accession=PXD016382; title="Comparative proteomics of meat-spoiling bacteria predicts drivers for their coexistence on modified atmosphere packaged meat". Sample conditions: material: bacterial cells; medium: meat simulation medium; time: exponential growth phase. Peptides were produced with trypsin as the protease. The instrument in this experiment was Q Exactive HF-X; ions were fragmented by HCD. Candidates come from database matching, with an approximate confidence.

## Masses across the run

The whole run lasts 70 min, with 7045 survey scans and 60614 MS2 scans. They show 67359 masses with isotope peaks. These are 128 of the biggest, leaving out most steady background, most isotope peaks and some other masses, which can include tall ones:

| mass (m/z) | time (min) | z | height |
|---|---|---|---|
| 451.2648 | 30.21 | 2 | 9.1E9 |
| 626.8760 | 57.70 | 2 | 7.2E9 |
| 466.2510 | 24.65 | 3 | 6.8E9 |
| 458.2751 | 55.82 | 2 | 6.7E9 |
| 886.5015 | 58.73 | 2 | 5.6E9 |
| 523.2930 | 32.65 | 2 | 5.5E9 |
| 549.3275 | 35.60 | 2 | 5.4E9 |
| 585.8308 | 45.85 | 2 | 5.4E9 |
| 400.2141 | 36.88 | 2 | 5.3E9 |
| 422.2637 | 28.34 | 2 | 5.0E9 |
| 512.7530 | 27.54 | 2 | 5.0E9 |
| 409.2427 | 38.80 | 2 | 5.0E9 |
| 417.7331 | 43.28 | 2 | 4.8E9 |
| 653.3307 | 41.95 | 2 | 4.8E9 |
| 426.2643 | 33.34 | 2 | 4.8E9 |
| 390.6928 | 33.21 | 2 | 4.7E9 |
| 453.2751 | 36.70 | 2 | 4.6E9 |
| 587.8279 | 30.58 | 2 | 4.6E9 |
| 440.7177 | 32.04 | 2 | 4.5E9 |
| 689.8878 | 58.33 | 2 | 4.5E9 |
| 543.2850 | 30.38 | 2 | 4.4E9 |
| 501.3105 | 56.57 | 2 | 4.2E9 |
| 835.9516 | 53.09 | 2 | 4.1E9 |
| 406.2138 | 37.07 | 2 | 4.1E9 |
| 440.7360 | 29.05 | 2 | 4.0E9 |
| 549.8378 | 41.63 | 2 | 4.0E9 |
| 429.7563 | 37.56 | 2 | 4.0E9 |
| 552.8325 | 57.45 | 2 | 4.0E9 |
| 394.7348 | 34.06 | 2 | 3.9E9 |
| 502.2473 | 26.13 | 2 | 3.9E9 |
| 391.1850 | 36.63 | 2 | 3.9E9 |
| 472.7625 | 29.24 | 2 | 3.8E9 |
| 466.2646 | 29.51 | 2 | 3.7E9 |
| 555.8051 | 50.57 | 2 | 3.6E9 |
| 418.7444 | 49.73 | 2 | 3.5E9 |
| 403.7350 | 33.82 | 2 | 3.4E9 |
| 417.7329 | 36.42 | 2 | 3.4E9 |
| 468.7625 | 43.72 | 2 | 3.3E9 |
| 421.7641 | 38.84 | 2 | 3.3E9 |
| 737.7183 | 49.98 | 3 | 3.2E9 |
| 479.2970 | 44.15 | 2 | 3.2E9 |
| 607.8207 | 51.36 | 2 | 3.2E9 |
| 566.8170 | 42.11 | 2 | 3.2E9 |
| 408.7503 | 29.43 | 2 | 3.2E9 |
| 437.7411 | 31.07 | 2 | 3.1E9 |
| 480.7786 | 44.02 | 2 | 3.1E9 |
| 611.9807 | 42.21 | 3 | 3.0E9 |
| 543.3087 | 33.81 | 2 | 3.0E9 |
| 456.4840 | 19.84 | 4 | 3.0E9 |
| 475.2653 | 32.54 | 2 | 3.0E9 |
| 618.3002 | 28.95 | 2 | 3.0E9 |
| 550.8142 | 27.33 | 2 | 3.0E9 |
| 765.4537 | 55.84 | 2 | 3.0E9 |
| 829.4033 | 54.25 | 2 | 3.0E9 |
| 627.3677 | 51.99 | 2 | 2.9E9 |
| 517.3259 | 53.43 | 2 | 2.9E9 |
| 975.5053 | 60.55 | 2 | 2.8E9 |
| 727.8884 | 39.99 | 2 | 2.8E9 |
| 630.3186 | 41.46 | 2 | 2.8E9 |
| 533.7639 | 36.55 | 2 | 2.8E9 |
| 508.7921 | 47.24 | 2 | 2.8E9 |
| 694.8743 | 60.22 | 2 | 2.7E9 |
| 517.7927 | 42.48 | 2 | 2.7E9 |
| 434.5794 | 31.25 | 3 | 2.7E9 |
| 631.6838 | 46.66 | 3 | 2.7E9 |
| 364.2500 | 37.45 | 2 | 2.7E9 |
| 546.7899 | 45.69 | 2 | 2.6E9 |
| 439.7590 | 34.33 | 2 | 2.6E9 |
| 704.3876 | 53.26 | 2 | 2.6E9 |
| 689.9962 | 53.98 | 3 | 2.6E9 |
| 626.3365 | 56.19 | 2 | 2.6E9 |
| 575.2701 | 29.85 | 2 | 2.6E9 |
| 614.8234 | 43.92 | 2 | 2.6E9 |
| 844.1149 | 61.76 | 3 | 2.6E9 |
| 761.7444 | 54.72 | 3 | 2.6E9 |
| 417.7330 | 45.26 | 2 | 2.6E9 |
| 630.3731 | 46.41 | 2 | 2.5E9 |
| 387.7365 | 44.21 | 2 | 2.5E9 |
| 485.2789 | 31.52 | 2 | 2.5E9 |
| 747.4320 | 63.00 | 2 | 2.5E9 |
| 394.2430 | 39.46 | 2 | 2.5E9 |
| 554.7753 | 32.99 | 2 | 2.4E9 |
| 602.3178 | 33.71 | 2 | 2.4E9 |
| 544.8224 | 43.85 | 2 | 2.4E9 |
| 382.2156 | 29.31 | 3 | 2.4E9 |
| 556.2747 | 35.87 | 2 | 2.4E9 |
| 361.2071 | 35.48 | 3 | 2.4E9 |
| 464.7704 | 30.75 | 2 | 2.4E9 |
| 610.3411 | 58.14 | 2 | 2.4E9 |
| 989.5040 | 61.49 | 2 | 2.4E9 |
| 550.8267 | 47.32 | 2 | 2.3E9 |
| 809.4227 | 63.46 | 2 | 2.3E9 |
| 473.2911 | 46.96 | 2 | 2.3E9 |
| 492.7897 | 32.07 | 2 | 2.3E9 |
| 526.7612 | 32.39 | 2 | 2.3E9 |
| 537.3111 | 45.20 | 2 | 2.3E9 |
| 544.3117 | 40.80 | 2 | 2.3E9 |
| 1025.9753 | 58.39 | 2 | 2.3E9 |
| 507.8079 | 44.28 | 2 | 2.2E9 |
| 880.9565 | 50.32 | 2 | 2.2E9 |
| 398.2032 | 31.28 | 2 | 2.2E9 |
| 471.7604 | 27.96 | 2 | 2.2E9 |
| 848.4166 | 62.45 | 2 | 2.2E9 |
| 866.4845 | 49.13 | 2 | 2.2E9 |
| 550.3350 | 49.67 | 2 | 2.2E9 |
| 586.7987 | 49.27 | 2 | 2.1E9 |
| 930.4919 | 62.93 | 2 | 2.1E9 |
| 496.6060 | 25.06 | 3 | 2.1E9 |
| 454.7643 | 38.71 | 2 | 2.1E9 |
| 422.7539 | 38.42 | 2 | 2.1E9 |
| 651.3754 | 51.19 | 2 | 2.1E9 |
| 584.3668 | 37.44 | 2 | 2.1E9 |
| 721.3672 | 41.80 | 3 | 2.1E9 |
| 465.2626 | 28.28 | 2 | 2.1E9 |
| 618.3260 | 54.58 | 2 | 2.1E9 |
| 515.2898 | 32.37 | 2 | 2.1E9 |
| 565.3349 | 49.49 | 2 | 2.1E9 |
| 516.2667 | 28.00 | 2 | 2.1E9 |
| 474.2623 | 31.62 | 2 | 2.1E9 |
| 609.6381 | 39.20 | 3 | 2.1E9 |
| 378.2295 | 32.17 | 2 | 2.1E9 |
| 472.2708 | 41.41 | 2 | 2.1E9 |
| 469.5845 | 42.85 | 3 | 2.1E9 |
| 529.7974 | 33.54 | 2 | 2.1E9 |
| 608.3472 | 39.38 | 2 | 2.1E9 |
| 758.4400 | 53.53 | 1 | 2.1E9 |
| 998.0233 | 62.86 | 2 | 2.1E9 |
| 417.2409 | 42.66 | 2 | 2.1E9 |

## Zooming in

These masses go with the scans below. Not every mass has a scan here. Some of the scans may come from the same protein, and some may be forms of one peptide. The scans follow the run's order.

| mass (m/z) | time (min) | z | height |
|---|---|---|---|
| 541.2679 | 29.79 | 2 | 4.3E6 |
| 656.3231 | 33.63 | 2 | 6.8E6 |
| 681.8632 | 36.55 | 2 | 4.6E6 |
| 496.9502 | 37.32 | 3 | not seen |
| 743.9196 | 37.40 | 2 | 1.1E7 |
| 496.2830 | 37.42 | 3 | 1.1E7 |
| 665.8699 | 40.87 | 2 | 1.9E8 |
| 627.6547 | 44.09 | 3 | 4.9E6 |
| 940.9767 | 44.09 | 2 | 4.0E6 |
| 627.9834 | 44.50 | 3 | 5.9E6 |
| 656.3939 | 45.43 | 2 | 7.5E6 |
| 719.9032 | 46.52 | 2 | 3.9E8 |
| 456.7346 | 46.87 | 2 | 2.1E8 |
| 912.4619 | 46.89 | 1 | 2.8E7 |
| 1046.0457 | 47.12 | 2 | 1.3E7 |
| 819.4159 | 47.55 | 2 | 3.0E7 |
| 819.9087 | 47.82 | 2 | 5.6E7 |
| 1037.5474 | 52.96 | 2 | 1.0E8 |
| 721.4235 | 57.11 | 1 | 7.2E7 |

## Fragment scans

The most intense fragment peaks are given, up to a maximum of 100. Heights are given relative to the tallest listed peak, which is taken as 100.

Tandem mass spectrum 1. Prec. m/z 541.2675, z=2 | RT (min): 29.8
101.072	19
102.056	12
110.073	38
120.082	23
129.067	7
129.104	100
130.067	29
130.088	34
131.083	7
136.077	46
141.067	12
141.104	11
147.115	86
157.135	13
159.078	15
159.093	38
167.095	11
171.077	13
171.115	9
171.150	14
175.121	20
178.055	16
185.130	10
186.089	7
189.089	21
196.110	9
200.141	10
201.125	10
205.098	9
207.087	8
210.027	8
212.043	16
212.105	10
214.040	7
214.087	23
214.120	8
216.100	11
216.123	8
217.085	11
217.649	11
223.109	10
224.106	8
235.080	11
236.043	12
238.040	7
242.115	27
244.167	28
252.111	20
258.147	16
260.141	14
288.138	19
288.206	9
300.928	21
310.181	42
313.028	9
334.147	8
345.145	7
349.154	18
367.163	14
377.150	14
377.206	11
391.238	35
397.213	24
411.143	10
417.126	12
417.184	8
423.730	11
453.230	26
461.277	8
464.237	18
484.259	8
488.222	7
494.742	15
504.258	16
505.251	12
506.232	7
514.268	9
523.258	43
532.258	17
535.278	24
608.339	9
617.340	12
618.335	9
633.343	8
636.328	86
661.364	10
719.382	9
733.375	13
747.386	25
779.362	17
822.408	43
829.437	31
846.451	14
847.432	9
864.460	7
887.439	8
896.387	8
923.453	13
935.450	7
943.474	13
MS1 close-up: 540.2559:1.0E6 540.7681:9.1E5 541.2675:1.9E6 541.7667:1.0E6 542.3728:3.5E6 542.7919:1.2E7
Assignments: y1 +K 147.115 | y3 +TE 377.206 | y4 +S 464.237 | y5 +A 535.278 | y6 +T 636.328 | y7 +W 822.408 | y8 +T 923.453 | b2 +GT 159.078 | y1-H2O 129.104 | y1-NH3 130.088 | y2-H2O 258.147 | y8-H2O++ 453.230 | b2-H2O 141.067 | b3-H2O 242.115 | a2 131.083 | p-H2O++ 532.258 | imm(E) 102.056 | imm(W) 159.093
What it could be:
- GTTWTASTEK - very strong
From: dextransucrase (KIJ07_01180, A0ABS7V231)

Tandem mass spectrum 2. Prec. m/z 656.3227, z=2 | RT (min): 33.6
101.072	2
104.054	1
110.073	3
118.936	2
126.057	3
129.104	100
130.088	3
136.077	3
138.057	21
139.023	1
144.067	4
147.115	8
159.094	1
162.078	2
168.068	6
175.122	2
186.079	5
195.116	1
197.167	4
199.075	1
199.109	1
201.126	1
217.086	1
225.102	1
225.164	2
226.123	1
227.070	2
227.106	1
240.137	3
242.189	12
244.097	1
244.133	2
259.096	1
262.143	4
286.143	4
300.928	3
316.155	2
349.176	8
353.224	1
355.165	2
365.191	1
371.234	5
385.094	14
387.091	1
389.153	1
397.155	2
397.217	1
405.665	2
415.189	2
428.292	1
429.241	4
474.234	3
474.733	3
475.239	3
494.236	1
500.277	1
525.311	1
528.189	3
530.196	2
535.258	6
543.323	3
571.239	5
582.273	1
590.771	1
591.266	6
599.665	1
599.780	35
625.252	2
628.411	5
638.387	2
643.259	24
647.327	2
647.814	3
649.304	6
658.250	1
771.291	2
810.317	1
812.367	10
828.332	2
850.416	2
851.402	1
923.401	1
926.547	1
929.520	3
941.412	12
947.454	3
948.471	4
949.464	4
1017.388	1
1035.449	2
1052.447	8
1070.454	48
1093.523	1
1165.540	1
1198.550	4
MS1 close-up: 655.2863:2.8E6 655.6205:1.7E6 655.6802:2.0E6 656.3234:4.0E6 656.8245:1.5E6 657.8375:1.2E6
Assignments: y1 +K 147.115 | y2 +D 262.143 | y3 +S 349.176 | y4 +W 535.258 | y5 +N 649.304 | y6 +Y 812.367 | y7 +E 941.412 | y8 +E 1070.454 | y9 +K 1198.550 | y9++ 599.780 | b2 +IK 242.189 | b3 +E 371.234 | b4 +E 500.277 | b9 1165.540 | y1-H2O 129.104 | y1-NH3 130.088 | y2-H2O 244.133 | y7-H2O 923.401 | y8-H2O 1052.447 | y9-H2O++ 590.771 | y9-NH3++ 591.266 | b2-NH3 225.164 | b3-H2O 353.224 | p-NH3++ 647.814 | int(WSD) 389.153 | imm(Y) 136.077 | imm(W) 159.094
What it could be:
- IKEEYNWSDK - very strong
From: dextransucrase (KIJ07_01180, A0ABS7V231)

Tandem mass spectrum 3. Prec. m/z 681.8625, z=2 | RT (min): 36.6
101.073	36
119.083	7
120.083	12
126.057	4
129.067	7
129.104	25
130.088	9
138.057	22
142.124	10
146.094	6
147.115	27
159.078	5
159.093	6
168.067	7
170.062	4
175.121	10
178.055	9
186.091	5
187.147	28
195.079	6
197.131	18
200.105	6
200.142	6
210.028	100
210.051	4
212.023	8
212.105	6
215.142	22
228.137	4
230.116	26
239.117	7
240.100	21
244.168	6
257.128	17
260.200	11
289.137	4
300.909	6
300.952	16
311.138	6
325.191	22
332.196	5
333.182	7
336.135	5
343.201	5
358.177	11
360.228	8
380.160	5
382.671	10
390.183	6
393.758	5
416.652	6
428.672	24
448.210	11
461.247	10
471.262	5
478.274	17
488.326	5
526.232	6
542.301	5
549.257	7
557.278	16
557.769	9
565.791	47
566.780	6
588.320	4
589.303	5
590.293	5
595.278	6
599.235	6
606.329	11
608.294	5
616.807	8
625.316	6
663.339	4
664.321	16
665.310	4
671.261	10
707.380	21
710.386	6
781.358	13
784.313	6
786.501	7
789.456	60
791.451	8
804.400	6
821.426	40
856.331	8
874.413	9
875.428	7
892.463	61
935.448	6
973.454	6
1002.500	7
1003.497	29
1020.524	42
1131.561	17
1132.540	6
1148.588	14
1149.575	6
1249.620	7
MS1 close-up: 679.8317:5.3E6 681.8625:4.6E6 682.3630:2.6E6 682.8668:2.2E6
Assignments: y1 +K 147.115 | y2 +L 260.200 | y3 +W(+31.99) 478.274 | y4 +Q 606.329 | y5 +T 707.380 | y6 +N 821.426 | y7 +A 892.463 | y8 +Q 1020.524 | y9 +Q 1148.588 | y10 +T 1249.620 | y10++ 625.316 | b2 +IT 215.142 | b3 +Q 343.201 | b4 +Q 471.262 | b5 +A 542.301 | y1-H2O 129.104 | y1-NH3 130.088 | y3-NH3 461.247 | y4-H2O 588.320 | y4-NH3 589.303 | y6-NH3 804.400 | y7-NH3 875.428 | y8-NH3 1003.497 | y9-NH3 1131.561 | y9-H2O++ 565.791 | y10-NH3++ 616.807 | b2-H2O 197.131 | b3-H2O 325.191 | a2 187.147 | int(AN) 186.091 | int(QA) 200.105 | int(TQ-H2O) 212.105 | int(TQ) 230.116 | int(QQ) 257.128 | int(TQQ) 358.177 | imm(Q) 101.073 | imm(W) 159.093
What it could be:
- ITQQANTQW(+31.99)LK - strong
From: dextransucrase (KIJ07_01180, A0ABS7V231)

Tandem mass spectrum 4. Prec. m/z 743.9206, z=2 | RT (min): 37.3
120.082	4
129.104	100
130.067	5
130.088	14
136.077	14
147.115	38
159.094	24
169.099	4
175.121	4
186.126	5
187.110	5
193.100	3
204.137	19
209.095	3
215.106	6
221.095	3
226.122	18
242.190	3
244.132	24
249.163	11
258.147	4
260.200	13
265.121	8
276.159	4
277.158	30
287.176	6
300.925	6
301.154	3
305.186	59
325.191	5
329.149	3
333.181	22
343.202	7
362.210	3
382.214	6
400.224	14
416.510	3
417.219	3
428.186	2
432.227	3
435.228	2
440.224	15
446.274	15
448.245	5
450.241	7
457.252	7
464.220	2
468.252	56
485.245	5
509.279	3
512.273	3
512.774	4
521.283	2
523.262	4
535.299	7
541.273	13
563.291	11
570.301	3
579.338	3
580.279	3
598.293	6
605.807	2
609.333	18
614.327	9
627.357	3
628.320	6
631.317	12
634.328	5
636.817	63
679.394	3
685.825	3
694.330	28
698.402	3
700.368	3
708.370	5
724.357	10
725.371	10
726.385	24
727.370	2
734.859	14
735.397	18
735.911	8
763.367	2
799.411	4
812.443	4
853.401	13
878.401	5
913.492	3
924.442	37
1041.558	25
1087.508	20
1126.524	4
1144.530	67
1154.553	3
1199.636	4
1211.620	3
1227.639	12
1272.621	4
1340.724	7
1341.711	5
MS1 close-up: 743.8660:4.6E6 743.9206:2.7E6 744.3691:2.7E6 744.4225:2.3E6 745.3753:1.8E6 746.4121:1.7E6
Assignments: y1 +K 147.115 | y2 +L 260.200 | b6 698.402 | b7 +N 812.443 | b8 +T 913.492 | b8++ 457.252 | b9 +Q 1041.558 | b9++ 521.283 | b10 +W 1227.639 | b10++ 614.327 | b11 +L 1340.724 | y1-H2O 129.104 | y1-NH3 130.088 | y2-H2O 242.190 | y10-H2O 1199.636 | b8-H2O++ 448.245 | b9-H2O++ 512.273 | b9-NH3++ 512.774 | b10-NH3++ 605.807 | imm(W) 159.094
What it could be:
- RITQQANTQWLK - very strong
From: dextransucrase (KIJ07_01180, A0ABS7V231)

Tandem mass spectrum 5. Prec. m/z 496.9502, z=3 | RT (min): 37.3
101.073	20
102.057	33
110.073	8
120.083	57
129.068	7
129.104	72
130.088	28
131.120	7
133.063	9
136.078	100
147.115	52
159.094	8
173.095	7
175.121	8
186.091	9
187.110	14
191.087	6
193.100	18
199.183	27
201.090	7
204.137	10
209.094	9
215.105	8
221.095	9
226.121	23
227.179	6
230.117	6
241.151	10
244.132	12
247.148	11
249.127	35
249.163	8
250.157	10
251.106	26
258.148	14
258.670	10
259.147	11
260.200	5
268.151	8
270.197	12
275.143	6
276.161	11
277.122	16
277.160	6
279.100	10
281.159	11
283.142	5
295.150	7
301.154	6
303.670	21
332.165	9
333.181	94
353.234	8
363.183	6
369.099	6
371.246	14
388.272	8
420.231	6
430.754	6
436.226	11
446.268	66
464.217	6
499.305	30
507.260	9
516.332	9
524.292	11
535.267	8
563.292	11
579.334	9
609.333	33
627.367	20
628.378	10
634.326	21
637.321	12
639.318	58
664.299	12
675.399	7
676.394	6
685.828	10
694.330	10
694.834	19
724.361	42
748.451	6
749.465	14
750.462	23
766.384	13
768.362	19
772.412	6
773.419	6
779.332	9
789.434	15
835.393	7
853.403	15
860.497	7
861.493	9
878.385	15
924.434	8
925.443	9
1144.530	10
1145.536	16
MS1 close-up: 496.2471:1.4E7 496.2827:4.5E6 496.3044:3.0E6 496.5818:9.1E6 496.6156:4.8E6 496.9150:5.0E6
Assignments: y1 +K 147.115 | y2 +L 260.200 | y5 +TQW 675.399 | y6 +N 789.434 | y10++ 609.333 | b2 +RI 270.197 | b3 +T 371.246 | b4 +Q 499.305 | b4++ 250.157 | b5 +Q 627.367 | y1-H2O 129.104 | y1-NH3 130.088 | y6-NH3 772.412 | b3-H2O 353.234 | b4-H2O++ 241.151 | imm(Q) 101.073 | imm(W) 159.094 | y6-NH3 isotope 773.419
What it could be:
- RITQQANTQWLK picked at isotope +2 - very strong
From: dextransucrase (KIJ07_01180, A0ABS7V231)

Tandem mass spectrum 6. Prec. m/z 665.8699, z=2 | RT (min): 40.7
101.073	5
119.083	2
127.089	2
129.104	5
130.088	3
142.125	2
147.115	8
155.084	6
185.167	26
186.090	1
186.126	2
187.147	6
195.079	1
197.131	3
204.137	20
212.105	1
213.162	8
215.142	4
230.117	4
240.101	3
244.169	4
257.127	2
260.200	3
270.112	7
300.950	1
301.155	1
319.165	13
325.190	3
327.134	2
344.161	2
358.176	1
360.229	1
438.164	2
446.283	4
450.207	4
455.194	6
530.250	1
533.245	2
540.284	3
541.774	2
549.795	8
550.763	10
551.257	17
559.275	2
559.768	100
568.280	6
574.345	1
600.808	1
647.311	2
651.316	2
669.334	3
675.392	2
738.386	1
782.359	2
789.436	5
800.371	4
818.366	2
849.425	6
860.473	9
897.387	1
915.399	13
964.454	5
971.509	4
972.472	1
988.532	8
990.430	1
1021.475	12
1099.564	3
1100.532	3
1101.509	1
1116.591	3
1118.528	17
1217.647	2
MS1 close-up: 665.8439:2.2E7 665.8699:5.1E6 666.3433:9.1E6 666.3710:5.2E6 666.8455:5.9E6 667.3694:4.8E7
Compared with scan 3, this peptide measures about 31.99 Da lighter. The peaks in common include scan 3's b2, y1 and y2. Moved by the same mass: scan 3's y3 to 446.283, y4 to 574.345, y5 to 675.392, y6 to 789.436, y7 to 860.473.
Assignments: y1 +K 147.115 | y2 +L 260.200 | y3 +W 446.283 | y4 +Q 574.345 | y5 +T 675.392 | y6 +N 789.436 | y7 +A 860.473 | y8 +Q 988.532 | y9 +Q 1116.591 | y10 +T 1217.647 | b2 +IT 215.142 | y1-H2O 129.104 | y1-NH3 130.088 | y8-NH3 971.509 | y9-NH3 1099.564 | y9-H2O++ 549.795 | y10-NH3++ 600.808 | b2-H2O 197.131 | b3-H2O 325.190 | a2 187.147 | imm(Q) 101.073
What it could be:
- ITQQANTQWLK - very strong
From: dextransucrase (KIJ07_01180, A0ABS7V231)

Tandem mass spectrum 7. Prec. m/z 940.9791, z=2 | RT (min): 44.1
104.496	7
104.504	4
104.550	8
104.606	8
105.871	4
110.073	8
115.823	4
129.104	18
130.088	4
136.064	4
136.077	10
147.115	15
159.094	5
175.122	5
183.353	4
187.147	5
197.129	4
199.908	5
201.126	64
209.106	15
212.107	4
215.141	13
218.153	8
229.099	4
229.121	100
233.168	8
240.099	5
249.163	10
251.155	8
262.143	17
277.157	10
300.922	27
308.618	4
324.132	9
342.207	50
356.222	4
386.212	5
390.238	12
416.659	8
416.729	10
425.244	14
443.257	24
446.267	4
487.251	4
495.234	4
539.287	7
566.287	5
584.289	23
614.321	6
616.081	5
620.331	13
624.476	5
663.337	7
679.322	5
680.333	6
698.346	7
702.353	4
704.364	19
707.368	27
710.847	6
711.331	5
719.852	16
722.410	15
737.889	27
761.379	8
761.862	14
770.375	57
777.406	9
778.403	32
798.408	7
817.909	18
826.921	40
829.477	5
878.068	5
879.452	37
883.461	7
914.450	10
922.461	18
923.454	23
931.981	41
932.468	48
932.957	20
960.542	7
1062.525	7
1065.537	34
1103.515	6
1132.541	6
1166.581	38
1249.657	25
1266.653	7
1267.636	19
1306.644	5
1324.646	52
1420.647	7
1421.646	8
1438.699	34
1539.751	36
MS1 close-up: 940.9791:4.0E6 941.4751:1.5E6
Assignments: y1 +K 147.115 | y2 +D 262.143 | y3 +K 390.238 | y5 +TE 620.331 | y6 +S 707.368 | y7 +A 778.403 | y8 +T 879.452 | y9 +W 1065.537 | y10 +T 1166.581 | y11 +T 1267.636 | y12 +G 1324.646 | y13 +N 1438.699 | y13++ 719.852 | y14 +T 1539.751 | y14++ 770.375 | y15++ +L 826.921 | y16++ +I 883.461 | b2 +DI 229.121 | b3 +L 342.207 | b4 +T 443.257 | b6 +NG 614.321 | y1-H2O 129.104 | y1-NH3 130.088 | y7-NH3 761.379 | y12-H2O 1306.644 | y13-H2O++ 710.847 | y13-NH3++ 711.331 | y14-NH3++ 761.862 | y15-H2O++ 817.909 | b4-H2O 425.244 | b5-H2O 539.287 | b7-NH3 698.346 | b8-H2O 798.408 | a2 201.126 | p-H2O++ 931.981 | p-NH3++ 932.468 | int(LT-CO) 187.147 | int(LT-H2O) 197.129 | int(LT) 215.141 | imm(W) 159.094
What it could be:
- DILTNGTTWTASTEKDK - very strong
From: dextransucrase (KIJ07_01180, A0ABS7V231)

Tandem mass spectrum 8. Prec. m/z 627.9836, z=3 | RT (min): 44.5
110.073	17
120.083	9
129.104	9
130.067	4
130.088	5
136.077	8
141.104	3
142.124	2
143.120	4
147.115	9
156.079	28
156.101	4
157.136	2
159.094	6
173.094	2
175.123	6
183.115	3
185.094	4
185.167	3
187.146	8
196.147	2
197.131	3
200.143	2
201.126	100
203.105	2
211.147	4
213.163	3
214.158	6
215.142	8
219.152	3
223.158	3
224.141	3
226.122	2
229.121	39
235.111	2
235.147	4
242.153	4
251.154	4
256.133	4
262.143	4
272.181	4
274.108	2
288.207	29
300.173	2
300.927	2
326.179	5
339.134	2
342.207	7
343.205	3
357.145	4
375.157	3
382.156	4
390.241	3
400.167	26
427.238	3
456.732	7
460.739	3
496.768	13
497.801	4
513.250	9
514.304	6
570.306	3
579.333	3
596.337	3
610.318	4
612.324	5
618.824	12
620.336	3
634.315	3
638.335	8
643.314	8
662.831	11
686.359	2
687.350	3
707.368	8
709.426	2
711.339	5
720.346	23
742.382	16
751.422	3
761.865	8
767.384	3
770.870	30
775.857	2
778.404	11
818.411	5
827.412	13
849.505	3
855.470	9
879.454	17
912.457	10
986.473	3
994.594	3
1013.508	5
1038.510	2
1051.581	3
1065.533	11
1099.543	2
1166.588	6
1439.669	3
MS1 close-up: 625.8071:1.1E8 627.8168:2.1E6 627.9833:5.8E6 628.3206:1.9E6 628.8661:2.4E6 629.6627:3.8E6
Compared with scan 7, this peptide measures about 0.99 Da heavier. The peaks in common include scan 7's y2, y3, y5, y6, y7, y8, y9 and y10. Shifted by that mass, divided by the ion's charge: that scan's y13++ to 720.346, y14++ to 770.870, y15++ to 827.412.
Assignments: y1 +K 147.115 | y2 +D 262.143 | y3 +K 390.241 | y5 +TE 620.336 | y6 +S 707.368 | y7 +A 778.404 | y8 +T 879.454 | y9 +W 1065.533 | y10 +T 1166.588 | y11++ +T 634.315 | y12++ +G 662.831 | y13++ +N(+0.98) 720.346 | y14++ +T 770.870 | y15++ +L 827.412 | b2 +DI 229.121 | b3 +L 342.207 | y1-H2O 129.104 | y1-NH3 130.088 | y13-H2O++ 711.339 | y14-H2O++ 761.865 | y15-H2O++ 818.411 | a2 201.126 | int(TA) 173.094 | int(TT-H2O) 185.094 | int(LT-CO) 187.146 | int(LT-H2O) 197.131 | int(TT) 203.105 | int(LT) 215.142 | int(TN(+0.98)G) 274.108 | int(TN(+0.98)GT) 375.157 | imm(W) 159.094
What it could be:
- DILTN(+0.98)GTTWTASTEKDK - very strong
From: dextransucrase (KIJ07_01180, A0ABS7V231)

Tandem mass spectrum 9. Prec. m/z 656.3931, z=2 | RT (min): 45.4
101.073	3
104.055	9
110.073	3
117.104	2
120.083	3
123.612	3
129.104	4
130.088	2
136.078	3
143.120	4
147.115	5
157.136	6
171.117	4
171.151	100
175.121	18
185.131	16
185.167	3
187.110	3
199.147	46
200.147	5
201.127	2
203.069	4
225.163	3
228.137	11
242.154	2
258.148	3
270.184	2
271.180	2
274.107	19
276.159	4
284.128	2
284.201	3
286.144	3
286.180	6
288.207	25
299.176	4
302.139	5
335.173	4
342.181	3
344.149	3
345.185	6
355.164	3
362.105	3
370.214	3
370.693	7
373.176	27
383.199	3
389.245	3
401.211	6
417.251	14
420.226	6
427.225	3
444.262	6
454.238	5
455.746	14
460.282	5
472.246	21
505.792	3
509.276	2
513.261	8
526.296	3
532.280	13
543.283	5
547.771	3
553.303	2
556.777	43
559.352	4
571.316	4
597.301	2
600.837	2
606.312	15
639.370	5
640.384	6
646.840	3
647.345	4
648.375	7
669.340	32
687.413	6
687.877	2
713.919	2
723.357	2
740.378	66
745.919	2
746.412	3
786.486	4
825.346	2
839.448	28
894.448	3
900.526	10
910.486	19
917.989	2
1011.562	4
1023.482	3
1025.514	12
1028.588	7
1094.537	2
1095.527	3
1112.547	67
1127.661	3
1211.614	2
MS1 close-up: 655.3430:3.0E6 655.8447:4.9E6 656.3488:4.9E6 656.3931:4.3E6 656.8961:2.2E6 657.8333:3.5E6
Assignments: y1 +K 147.115 | y2 +E 276.159 | y3 +I 389.245 | y4 +A 460.282 | y5 +V 559.352 | y6 +Q 687.413 | y7 +V 786.486 | y8 +N 900.526 | y9 +Q 1028.588 | y10 +V 1127.661 | b2 +LA 185.131 | b3 +V 284.201 | y1-H2O 129.104 | y1-NH3 130.088 | y2-H2O 258.148 | y9-NH3 1011.562 | y9-H2O++ 505.792 | b5-NH3 509.276 | a2 157.136 | imm(Q) 101.073
What it could be:
- LAVQNVQVAIEK - strong
From: dextransucrase (KIJ07_01180, A0ABS7V231)

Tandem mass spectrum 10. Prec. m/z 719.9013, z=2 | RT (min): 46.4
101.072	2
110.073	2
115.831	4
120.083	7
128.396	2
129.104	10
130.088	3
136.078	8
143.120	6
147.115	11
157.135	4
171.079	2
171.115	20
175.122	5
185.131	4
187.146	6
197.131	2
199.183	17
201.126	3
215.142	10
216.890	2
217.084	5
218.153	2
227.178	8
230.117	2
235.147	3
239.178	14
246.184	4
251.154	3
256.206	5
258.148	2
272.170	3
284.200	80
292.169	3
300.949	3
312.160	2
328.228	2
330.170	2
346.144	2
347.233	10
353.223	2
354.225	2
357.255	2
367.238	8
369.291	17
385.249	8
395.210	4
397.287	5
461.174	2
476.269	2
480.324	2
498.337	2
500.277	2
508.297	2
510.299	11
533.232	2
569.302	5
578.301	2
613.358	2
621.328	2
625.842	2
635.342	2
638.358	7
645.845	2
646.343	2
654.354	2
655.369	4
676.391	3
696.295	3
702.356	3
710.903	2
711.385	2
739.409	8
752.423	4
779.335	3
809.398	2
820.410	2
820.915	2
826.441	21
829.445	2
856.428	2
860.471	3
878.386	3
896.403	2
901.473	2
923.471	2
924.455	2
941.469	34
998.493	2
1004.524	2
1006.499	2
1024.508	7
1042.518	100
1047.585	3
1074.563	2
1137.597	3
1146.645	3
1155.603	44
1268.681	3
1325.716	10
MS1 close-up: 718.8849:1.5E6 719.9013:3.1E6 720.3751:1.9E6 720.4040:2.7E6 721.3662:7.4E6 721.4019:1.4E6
Assignments: y1 +K 147.115 | y2 +V 246.184 | y3 +T 347.233 | y4 +Y 510.299 | y5 +Q 638.358 | y6 +T 739.409 | y7 +S 826.441 | y8 +D 941.469 | y9 +T 1042.518 | y10 +I 1155.603 | y10++ 578.301 | y11 +I 1268.681 | y12 +G 1325.716 | b2 +IG 171.115 | b3 +I 284.200 | b4 +I 397.287 | b5 +T 498.337 | b6 +D 613.358 | y1-H2O 129.104 | y1-NH3 130.088 | y5-NH3 621.328 | y9-H2O 1024.508 | y10-H2O 1137.597 | y10-H2O++ 569.302 | y11-H2O++ 625.842 | y12-H2O++ 654.354 | b5-H2O 480.324 | b10-H2O 1074.563 | a2 143.120 | a3 256.206 | a4 369.291 | p-H2O++ 710.903 | p-NH3++ 711.385 | int(IT-CO) 187.146 | int(IT-H2O) 197.131 | int(II-CO) 199.183 | int(TV) 201.126 | int(IT) 215.142 | int(TD) 217.084 | int(II) 227.178 | int(TQ) 230.117 | int(ITD-H2O) 312.160 | int(IIT) 328.228 | int(ITD) 330.170 | int(GIIT) 385.249 | imm(Q) 101.072 | imm(Y) 136.078
What it could be:
- IGIITDSTQYTVK - very strong
From: dextransucrase (KIJ07_01180, A0ABS7V231)

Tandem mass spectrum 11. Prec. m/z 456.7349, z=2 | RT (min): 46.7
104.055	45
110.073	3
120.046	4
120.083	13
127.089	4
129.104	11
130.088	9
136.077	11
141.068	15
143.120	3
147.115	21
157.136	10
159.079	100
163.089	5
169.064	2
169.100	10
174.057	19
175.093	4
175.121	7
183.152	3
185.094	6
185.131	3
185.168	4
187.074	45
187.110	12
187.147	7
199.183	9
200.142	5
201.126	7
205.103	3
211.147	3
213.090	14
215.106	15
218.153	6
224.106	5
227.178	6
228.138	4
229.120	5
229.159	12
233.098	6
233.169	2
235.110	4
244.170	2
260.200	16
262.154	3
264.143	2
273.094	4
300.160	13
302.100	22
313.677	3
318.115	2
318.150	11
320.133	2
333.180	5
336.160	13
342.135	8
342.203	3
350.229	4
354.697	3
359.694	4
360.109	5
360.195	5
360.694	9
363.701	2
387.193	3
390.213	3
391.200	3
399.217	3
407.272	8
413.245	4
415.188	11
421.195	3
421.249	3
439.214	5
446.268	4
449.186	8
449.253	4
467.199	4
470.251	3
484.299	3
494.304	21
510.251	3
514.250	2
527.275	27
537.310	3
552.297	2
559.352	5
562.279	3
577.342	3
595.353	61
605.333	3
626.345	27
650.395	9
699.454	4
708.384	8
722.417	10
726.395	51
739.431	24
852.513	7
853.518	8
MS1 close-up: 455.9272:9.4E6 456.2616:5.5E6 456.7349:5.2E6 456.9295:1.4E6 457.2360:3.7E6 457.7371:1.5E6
Assignments: y1 +K 147.115 | y2 +I 260.200 | y3 +F 407.272 | y4 +S 494.304 | y5 +T 595.353 | y6 +M 726.395 | y6++ 363.701 | y7++ +A 399.217 | b2 +DA 187.074 | b3 +M 318.115 | y1-H2O 129.104 | y1-NH3 130.088 | y5-H2O 577.342 | y6-H2O 708.384 | y6-H2O++ 354.697 | y7-H2O++ 390.213 | b2-H2O 169.064 | a2 159.079 | int(MT-CO) 205.103 | int(MT) 233.098 | int(SF) 235.110 | int(TSF-H2O) 318.150 | int(MTS) 320.133 | int(TSF) 336.160 | int(MTSF) 467.199 | imm(M) 104.055 | imm(F) 120.083
What it could be:
- DAMTSFIK - very strong
From: dextransucrase (KIJ07_01180, A0ABS7V231)
Probable co-eluting peptide: VDADLIIVGAHSR, charge 3, m/z 455.93; its peaks: y1 175.121 | b2 215.106 | y2 262.154 | y4 470.251 | y5 527.275 | y6 626.345 | y7 739.431 | y8 852.513

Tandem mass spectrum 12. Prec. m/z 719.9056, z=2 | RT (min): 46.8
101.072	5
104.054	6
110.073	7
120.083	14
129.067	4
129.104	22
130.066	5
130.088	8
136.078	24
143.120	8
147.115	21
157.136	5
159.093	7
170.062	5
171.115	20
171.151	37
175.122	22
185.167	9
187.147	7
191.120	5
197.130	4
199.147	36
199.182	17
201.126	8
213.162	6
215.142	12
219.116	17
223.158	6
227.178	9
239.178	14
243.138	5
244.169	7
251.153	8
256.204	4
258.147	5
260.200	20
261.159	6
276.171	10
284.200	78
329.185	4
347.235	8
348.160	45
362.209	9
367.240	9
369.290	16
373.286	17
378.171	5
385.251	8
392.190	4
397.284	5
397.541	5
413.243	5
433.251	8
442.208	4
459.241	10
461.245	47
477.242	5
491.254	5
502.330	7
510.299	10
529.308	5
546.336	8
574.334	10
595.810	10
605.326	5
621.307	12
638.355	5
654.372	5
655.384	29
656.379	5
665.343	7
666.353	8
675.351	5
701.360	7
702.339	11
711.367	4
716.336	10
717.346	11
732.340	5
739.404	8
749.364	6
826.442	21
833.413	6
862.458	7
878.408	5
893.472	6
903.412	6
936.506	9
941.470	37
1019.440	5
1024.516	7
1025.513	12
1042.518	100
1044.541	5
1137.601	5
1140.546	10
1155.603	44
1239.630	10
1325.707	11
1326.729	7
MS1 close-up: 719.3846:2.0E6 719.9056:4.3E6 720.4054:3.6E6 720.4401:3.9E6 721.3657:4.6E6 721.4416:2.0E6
Same precursor as scan 10 and at about the same time. Recurring here: that scan's y4, y5, y6, y7, y8, y9, y10 and y12.
Assignments: y1 +K 147.115 | y3 +TV 347.235 | y4 +Y 510.299 | y5 +Q 638.355 | y6 +T 739.404 | y7 +S 826.442 | y8 +D 941.470 | y9 +T 1042.518 | y10 +I 1155.603 | y12 +GI 1325.707 | b2 +IG 171.115 | b3 +I 284.200 | b4 +I 397.284 | y1-H2O 129.104 | y1-NH3 130.088 | y9-H2O 1024.516 | y10-H2O 1137.601 | a2 143.120 | a3 256.204 | a4 369.290 | int(GIIT) 385.251 | imm(Q) 101.072 | imm(Y) 136.078
What it could be:
- IGIITDSTQYTVK - very strong
From: dextransucrase (KIJ07_01180, A0ABS7V231)

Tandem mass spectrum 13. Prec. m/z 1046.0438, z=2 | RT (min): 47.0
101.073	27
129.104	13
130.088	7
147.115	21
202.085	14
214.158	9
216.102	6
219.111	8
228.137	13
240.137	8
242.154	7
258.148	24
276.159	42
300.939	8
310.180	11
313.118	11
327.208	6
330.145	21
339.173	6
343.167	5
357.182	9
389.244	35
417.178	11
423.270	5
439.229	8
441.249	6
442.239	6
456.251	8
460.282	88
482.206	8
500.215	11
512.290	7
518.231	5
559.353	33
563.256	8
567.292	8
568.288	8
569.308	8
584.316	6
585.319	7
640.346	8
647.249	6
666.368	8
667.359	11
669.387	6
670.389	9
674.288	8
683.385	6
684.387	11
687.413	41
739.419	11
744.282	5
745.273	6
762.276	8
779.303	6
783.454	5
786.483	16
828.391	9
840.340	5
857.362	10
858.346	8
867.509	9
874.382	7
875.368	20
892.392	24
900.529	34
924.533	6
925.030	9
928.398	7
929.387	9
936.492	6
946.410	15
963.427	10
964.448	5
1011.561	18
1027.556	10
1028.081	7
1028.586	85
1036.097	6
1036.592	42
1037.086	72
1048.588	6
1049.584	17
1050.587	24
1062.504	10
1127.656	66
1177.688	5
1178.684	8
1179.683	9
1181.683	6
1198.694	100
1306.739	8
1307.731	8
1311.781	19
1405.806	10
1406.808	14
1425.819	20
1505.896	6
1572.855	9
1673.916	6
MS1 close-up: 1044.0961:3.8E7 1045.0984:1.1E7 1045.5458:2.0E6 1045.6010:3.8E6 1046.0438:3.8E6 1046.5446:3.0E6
Assignments: y1 +K 147.115 | y2 +E 276.159 | y3 +I 389.244 | y4 +A 460.282 | y5 +V 559.353 | y6 +Q 687.413 | y7 +V 786.483 | y8 +N 900.529 | y9 +Q 1028.586 | y10 +V 1127.656 | y11 +A 1198.694 | y12 +L 1311.781 | y13 +N 1425.819 | y14 +M(+15.99) 1572.855 | y15 +T 1673.916 | b2 +SN 202.085 | b3 +Q 330.145 | b4 +S 417.178 | b5 +T 518.231 | b7 +M(+15.99)N 779.303 | b8 +L 892.392 | b9 +A 963.427 | b10 +V 1062.504 | y1-H2O 129.104 | y1-NH3 130.088 | y2-H2O 258.148 | y6-NH3 670.389 | y9-NH3 1011.561 | y17-NH3++ 936.492 | b3-NH3 313.118 | b5-H2O 500.215 | b6-H2O 647.249 | b7-NH3 762.276 | b8-CH4SO 828.391 | b8-H2O 874.382 | b8-NH3 875.368 | b9-NH3 946.410 | int(QS) 216.102 | int(NL) 228.137 | int(VQV) 327.208 | int(VQNV) 441.249 | imm(Q) 101.073
What it could be:
- SNQSTM(+15.99)NLAVQNVQVAIEK picked at isotope +1 - very strong
From: dextransucrase (KIJ07_01180, A0ABS7V231)

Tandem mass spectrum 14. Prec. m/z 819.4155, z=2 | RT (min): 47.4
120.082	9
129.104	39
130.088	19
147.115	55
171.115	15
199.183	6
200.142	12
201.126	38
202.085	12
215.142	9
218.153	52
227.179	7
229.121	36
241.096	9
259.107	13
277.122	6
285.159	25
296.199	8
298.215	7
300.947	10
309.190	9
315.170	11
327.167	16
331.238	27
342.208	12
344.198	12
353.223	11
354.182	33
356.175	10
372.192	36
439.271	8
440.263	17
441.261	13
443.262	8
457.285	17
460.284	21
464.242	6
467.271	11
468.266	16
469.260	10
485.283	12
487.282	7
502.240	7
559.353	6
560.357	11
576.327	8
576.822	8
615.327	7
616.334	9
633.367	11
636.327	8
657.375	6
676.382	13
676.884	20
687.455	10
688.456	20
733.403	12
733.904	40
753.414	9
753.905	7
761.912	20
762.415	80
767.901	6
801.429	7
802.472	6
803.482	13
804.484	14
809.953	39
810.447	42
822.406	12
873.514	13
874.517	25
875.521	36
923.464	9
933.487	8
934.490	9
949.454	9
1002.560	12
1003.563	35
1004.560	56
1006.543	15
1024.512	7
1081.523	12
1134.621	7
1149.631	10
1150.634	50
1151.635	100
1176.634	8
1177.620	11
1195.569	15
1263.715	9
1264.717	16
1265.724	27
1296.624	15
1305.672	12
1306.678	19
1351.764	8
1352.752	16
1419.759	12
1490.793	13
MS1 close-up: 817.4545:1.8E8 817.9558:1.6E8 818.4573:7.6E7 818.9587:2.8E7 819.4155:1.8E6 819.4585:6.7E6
Relative to scan 7, the neutral mass is about 243.13 Da lighter. Shared peaks include scan 7's b2, b3, b4 and y1. Moved by the same mass: that scan's y6 to 464.242 (y4 here), y8 to 636.327 (y6 here), y9 to 822.406 (y7 here), y10 to 923.464 (y8 here), y11 to 1024.512 (y9 here).
Assignments: y1 +K 147.115 | y4 +STE 464.242 | y6 +TA 636.327 | y7 +W 822.406 | y8 +T 923.464 | y9 +T 1024.512 | y10 +G 1081.523 | y11 +N 1195.569 | y12 +T 1296.624 | y14++ +IL 761.912 | b2 +DI 229.121 | b3 +L 342.208 | b4 +T 443.262 | y1-H2O 129.104 | y1-NH3 130.088 | a2 201.126
What it could be:
- DILTNGTTWTASTEK - strong
From: dextransucrase (KIJ07_01180, A0ABS7V231)

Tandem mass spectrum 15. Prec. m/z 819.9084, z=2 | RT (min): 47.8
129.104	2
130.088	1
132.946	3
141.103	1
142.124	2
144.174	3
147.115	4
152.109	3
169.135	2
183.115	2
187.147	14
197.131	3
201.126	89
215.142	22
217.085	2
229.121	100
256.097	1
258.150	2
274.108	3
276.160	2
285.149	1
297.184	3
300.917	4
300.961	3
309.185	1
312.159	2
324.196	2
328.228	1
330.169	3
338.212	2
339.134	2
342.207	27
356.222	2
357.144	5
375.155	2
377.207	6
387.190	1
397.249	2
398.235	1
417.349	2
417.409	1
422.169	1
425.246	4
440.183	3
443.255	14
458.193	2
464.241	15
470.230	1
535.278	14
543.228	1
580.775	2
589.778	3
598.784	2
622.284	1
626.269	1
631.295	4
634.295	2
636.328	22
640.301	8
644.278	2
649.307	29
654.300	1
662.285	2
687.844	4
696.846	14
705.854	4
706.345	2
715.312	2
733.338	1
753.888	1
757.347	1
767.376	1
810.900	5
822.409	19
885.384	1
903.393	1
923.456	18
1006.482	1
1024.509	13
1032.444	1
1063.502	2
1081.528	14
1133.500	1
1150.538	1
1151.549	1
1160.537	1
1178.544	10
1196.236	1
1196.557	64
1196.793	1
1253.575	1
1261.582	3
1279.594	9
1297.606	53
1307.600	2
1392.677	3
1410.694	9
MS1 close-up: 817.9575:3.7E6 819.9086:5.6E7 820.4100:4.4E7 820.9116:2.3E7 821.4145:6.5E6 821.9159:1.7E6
Against scan 14, this peptide measures about 0.99 Da heavier. Shared peaks include scan 14's b4, y1, y4, y6, y7, y8, y9 and y10. Moved by the same mass: that scan's y11 to 1196.557, y12 to 1297.606.
Assignments: y1 +K 147.115 | y2 +E 276.160 | y3 +T 377.207 | y4 +S 464.241 | y5 +A 535.278 | y6 +T 636.328 | y7 +W 822.409 | y8 +T 923.456 | y9 +T 1024.509 | y10 +G 1081.528 | y11 +N(+0.98) 1196.557 | y11++ 598.784 | y12 +T 1297.606 | y12++ 649.307 | y13 +L 1410.694 | y13++ 705.854 | b2 +DI 229.121 | b3 +L 342.207 | b4 +T 443.255 | y1-H2O 129.104 | y1-NH3 130.088 | y2-H2O 258.150 | y11-H2O 1178.544 | y11-H2O++ 589.778 | y12-H2O 1279.594 | y12-H2O++ 640.301 | y13-H2O 1392.677 | y13-H2O++ 696.846 | b3-H2O 324.196 | b4-H2O 425.246 | a2 201.126 | p-H2O++ 810.900 | int(LT-CO) 187.147 | int(LT-H2O) 197.131 | int(LT) 215.142 | int(TN(+0.98)) 217.085 | int(TN(+0.98)G-H2O) 256.097 | int(TN(+0.98)G) 274.108 | int(LTN(+0.98)-H2O) 312.159 | int(ILT) 328.228 | int(LTN(+0.98)) 330.169 | int(TN(+0.98)GT) 375.155 | int(LTN(+0.98)G) 387.190
What it could be:
- DILTN(+0.98)GTTWTASTEK - very strong
From: dextransucrase (KIJ07_01180, A0ABS7V231)

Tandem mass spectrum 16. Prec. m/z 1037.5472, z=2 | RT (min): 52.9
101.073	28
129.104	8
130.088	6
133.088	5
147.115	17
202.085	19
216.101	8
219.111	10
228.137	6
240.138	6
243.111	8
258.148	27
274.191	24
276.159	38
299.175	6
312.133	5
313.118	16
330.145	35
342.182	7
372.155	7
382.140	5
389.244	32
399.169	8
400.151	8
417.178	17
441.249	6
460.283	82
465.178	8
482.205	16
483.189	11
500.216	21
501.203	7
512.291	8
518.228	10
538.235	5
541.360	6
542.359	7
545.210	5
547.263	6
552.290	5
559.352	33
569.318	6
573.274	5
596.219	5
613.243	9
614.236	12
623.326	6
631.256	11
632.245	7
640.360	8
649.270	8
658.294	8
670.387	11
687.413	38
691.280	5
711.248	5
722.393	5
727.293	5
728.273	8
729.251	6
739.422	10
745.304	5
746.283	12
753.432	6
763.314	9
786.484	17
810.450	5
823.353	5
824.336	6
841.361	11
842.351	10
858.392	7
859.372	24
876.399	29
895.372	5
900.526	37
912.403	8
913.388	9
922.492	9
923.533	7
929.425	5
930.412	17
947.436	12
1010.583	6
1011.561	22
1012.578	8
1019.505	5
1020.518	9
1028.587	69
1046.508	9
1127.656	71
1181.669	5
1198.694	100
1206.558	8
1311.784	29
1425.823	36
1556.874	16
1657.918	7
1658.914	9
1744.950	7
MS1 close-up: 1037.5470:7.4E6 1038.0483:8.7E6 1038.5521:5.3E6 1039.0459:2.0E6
Against scan 9, the neutral mass is about 762.31 Da heavier. Recurring here: scan 9's y3, y4, y5, y6, y7, y8, y9 and y10. Shifted by that mass: scan 9's b2 to 947.436 (b9 here), b3 to 1046.508 (b10 here).
Assignments: y1 +K 147.115 | y2 +E 276.159 | y3 +I 389.244 | y4 +A 460.283 | y5 +V 559.352 | y6 +Q 687.413 | y7 +V 786.484 | y8 +N 900.526 | y9 +Q 1028.587 | y10 +V 1127.656 | y11 +A 1198.694 | y12 +L 1311.784 | y13 +N 1425.823 | y14 +M 1556.874 | y15 +T 1657.918 | y16 +S 1744.950 | b2 +SN 202.085 | b3 +Q 330.145 | b4 +S 417.178 | b5 +T 518.228 | b6 +M 649.270 | b7 +N 763.314 | b8 +L 876.399 | b9 +A 947.436 | b10 +V 1046.508 | y1-H2O 129.104 | y1-NH3 130.088 | y2-H2O 258.148 | y6-NH3 670.387 | y9-H2O 1010.583 | y9-NH3 1011.561 | y11-NH3 1181.669 | b3-H2O 312.133 | b3-NH3 313.118 | b4-H2O 399.169 | b4-NH3 400.151 | b5-H2O 500.216 | b5-NH3 501.203 | b6-H2O 631.256 | b6-NH3 632.245 | b7-H2O 745.304 | b7-NH3 746.283 | b8-H2O 858.392 | b8-NH3 859.372 | b9-H2O 929.425 | b9-NH3 930.412 | int(QS) 216.101 | int(NL) 228.137 | int(NQ) 243.111 | int(NLA) 299.175 | int(VQN) 342.182 | int(VQNV) 441.249 | imm(Q) 101.073 | y15 isotope 1658.914
What it could be:
- SNQSTMNLAVQNVQVAIEK - very strong
From: dextransucrase (KIJ07_01180, A0ABS7V231)

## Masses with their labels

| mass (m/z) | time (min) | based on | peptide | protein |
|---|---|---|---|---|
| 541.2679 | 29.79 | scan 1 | GTTWTASTEK | dextransucrase (A0ABS7V231) |
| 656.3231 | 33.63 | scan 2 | IKEEYNWSDK | dextransucrase (A0ABS7V231) |
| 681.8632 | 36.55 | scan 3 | ITQQANTQW(+31.99)LK | dextransucrase (A0ABS7V231) |
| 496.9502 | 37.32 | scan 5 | RITQQANTQWLK picked at isotope +2 | dextransucrase (A0ABS7V231) |
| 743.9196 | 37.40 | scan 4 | RITQQANTQWLK | dextransucrase (A0ABS7V231) |
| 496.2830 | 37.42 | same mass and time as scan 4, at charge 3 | RITQQANTQWLK | dextransucrase (A0ABS7V231) |
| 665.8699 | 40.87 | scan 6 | ITQQANTQWLK | dextransucrase (A0ABS7V231) |
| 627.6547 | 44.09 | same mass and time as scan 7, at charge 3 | DILTNGTTWTASTEKDK | dextransucrase (A0ABS7V231) |
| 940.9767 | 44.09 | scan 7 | DILTNGTTWTASTEKDK | dextransucrase (A0ABS7V231) |
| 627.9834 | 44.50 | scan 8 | DILTN(+0.98)GTTWTASTEKDK | dextransucrase (A0ABS7V231) |
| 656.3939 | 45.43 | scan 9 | LAVQNVQVAIEK | dextransucrase (A0ABS7V231) |
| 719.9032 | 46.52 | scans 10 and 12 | IGIITDSTQYTVK | dextransucrase (A0ABS7V231) |
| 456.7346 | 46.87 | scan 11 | DAMTSFIK | dextransucrase (A0ABS7V231) |
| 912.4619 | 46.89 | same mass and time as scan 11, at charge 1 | DAMTSFIK | dextransucrase (A0ABS7V231) |
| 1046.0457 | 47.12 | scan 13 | SNQSTM(+15.99)NLAVQNVQVAIEK picked at isotope +1 | dextransucrase (A0ABS7V231) |
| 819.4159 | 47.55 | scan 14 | DILTNGTTWTASTEK | dextransucrase (A0ABS7V231) |
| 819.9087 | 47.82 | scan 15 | DILTN(+0.98)GTTWTASTEK | dextransucrase (A0ABS7V231) |
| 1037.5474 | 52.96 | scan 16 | SNQSTMNLAVQNVQVAIEK | dextransucrase (A0ABS7V231) |
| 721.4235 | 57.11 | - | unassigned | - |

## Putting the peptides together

- Scans 1, 2, 3, 4, 5, 6, 7, 8, 9, 10, 11, 12, 13, 14, 15 and 16: 10 peptides of dextransucrase (KIJ07_01180, A0ABS7V231). These scans cover residues 325-341 and 365-424 of its 1870 residues.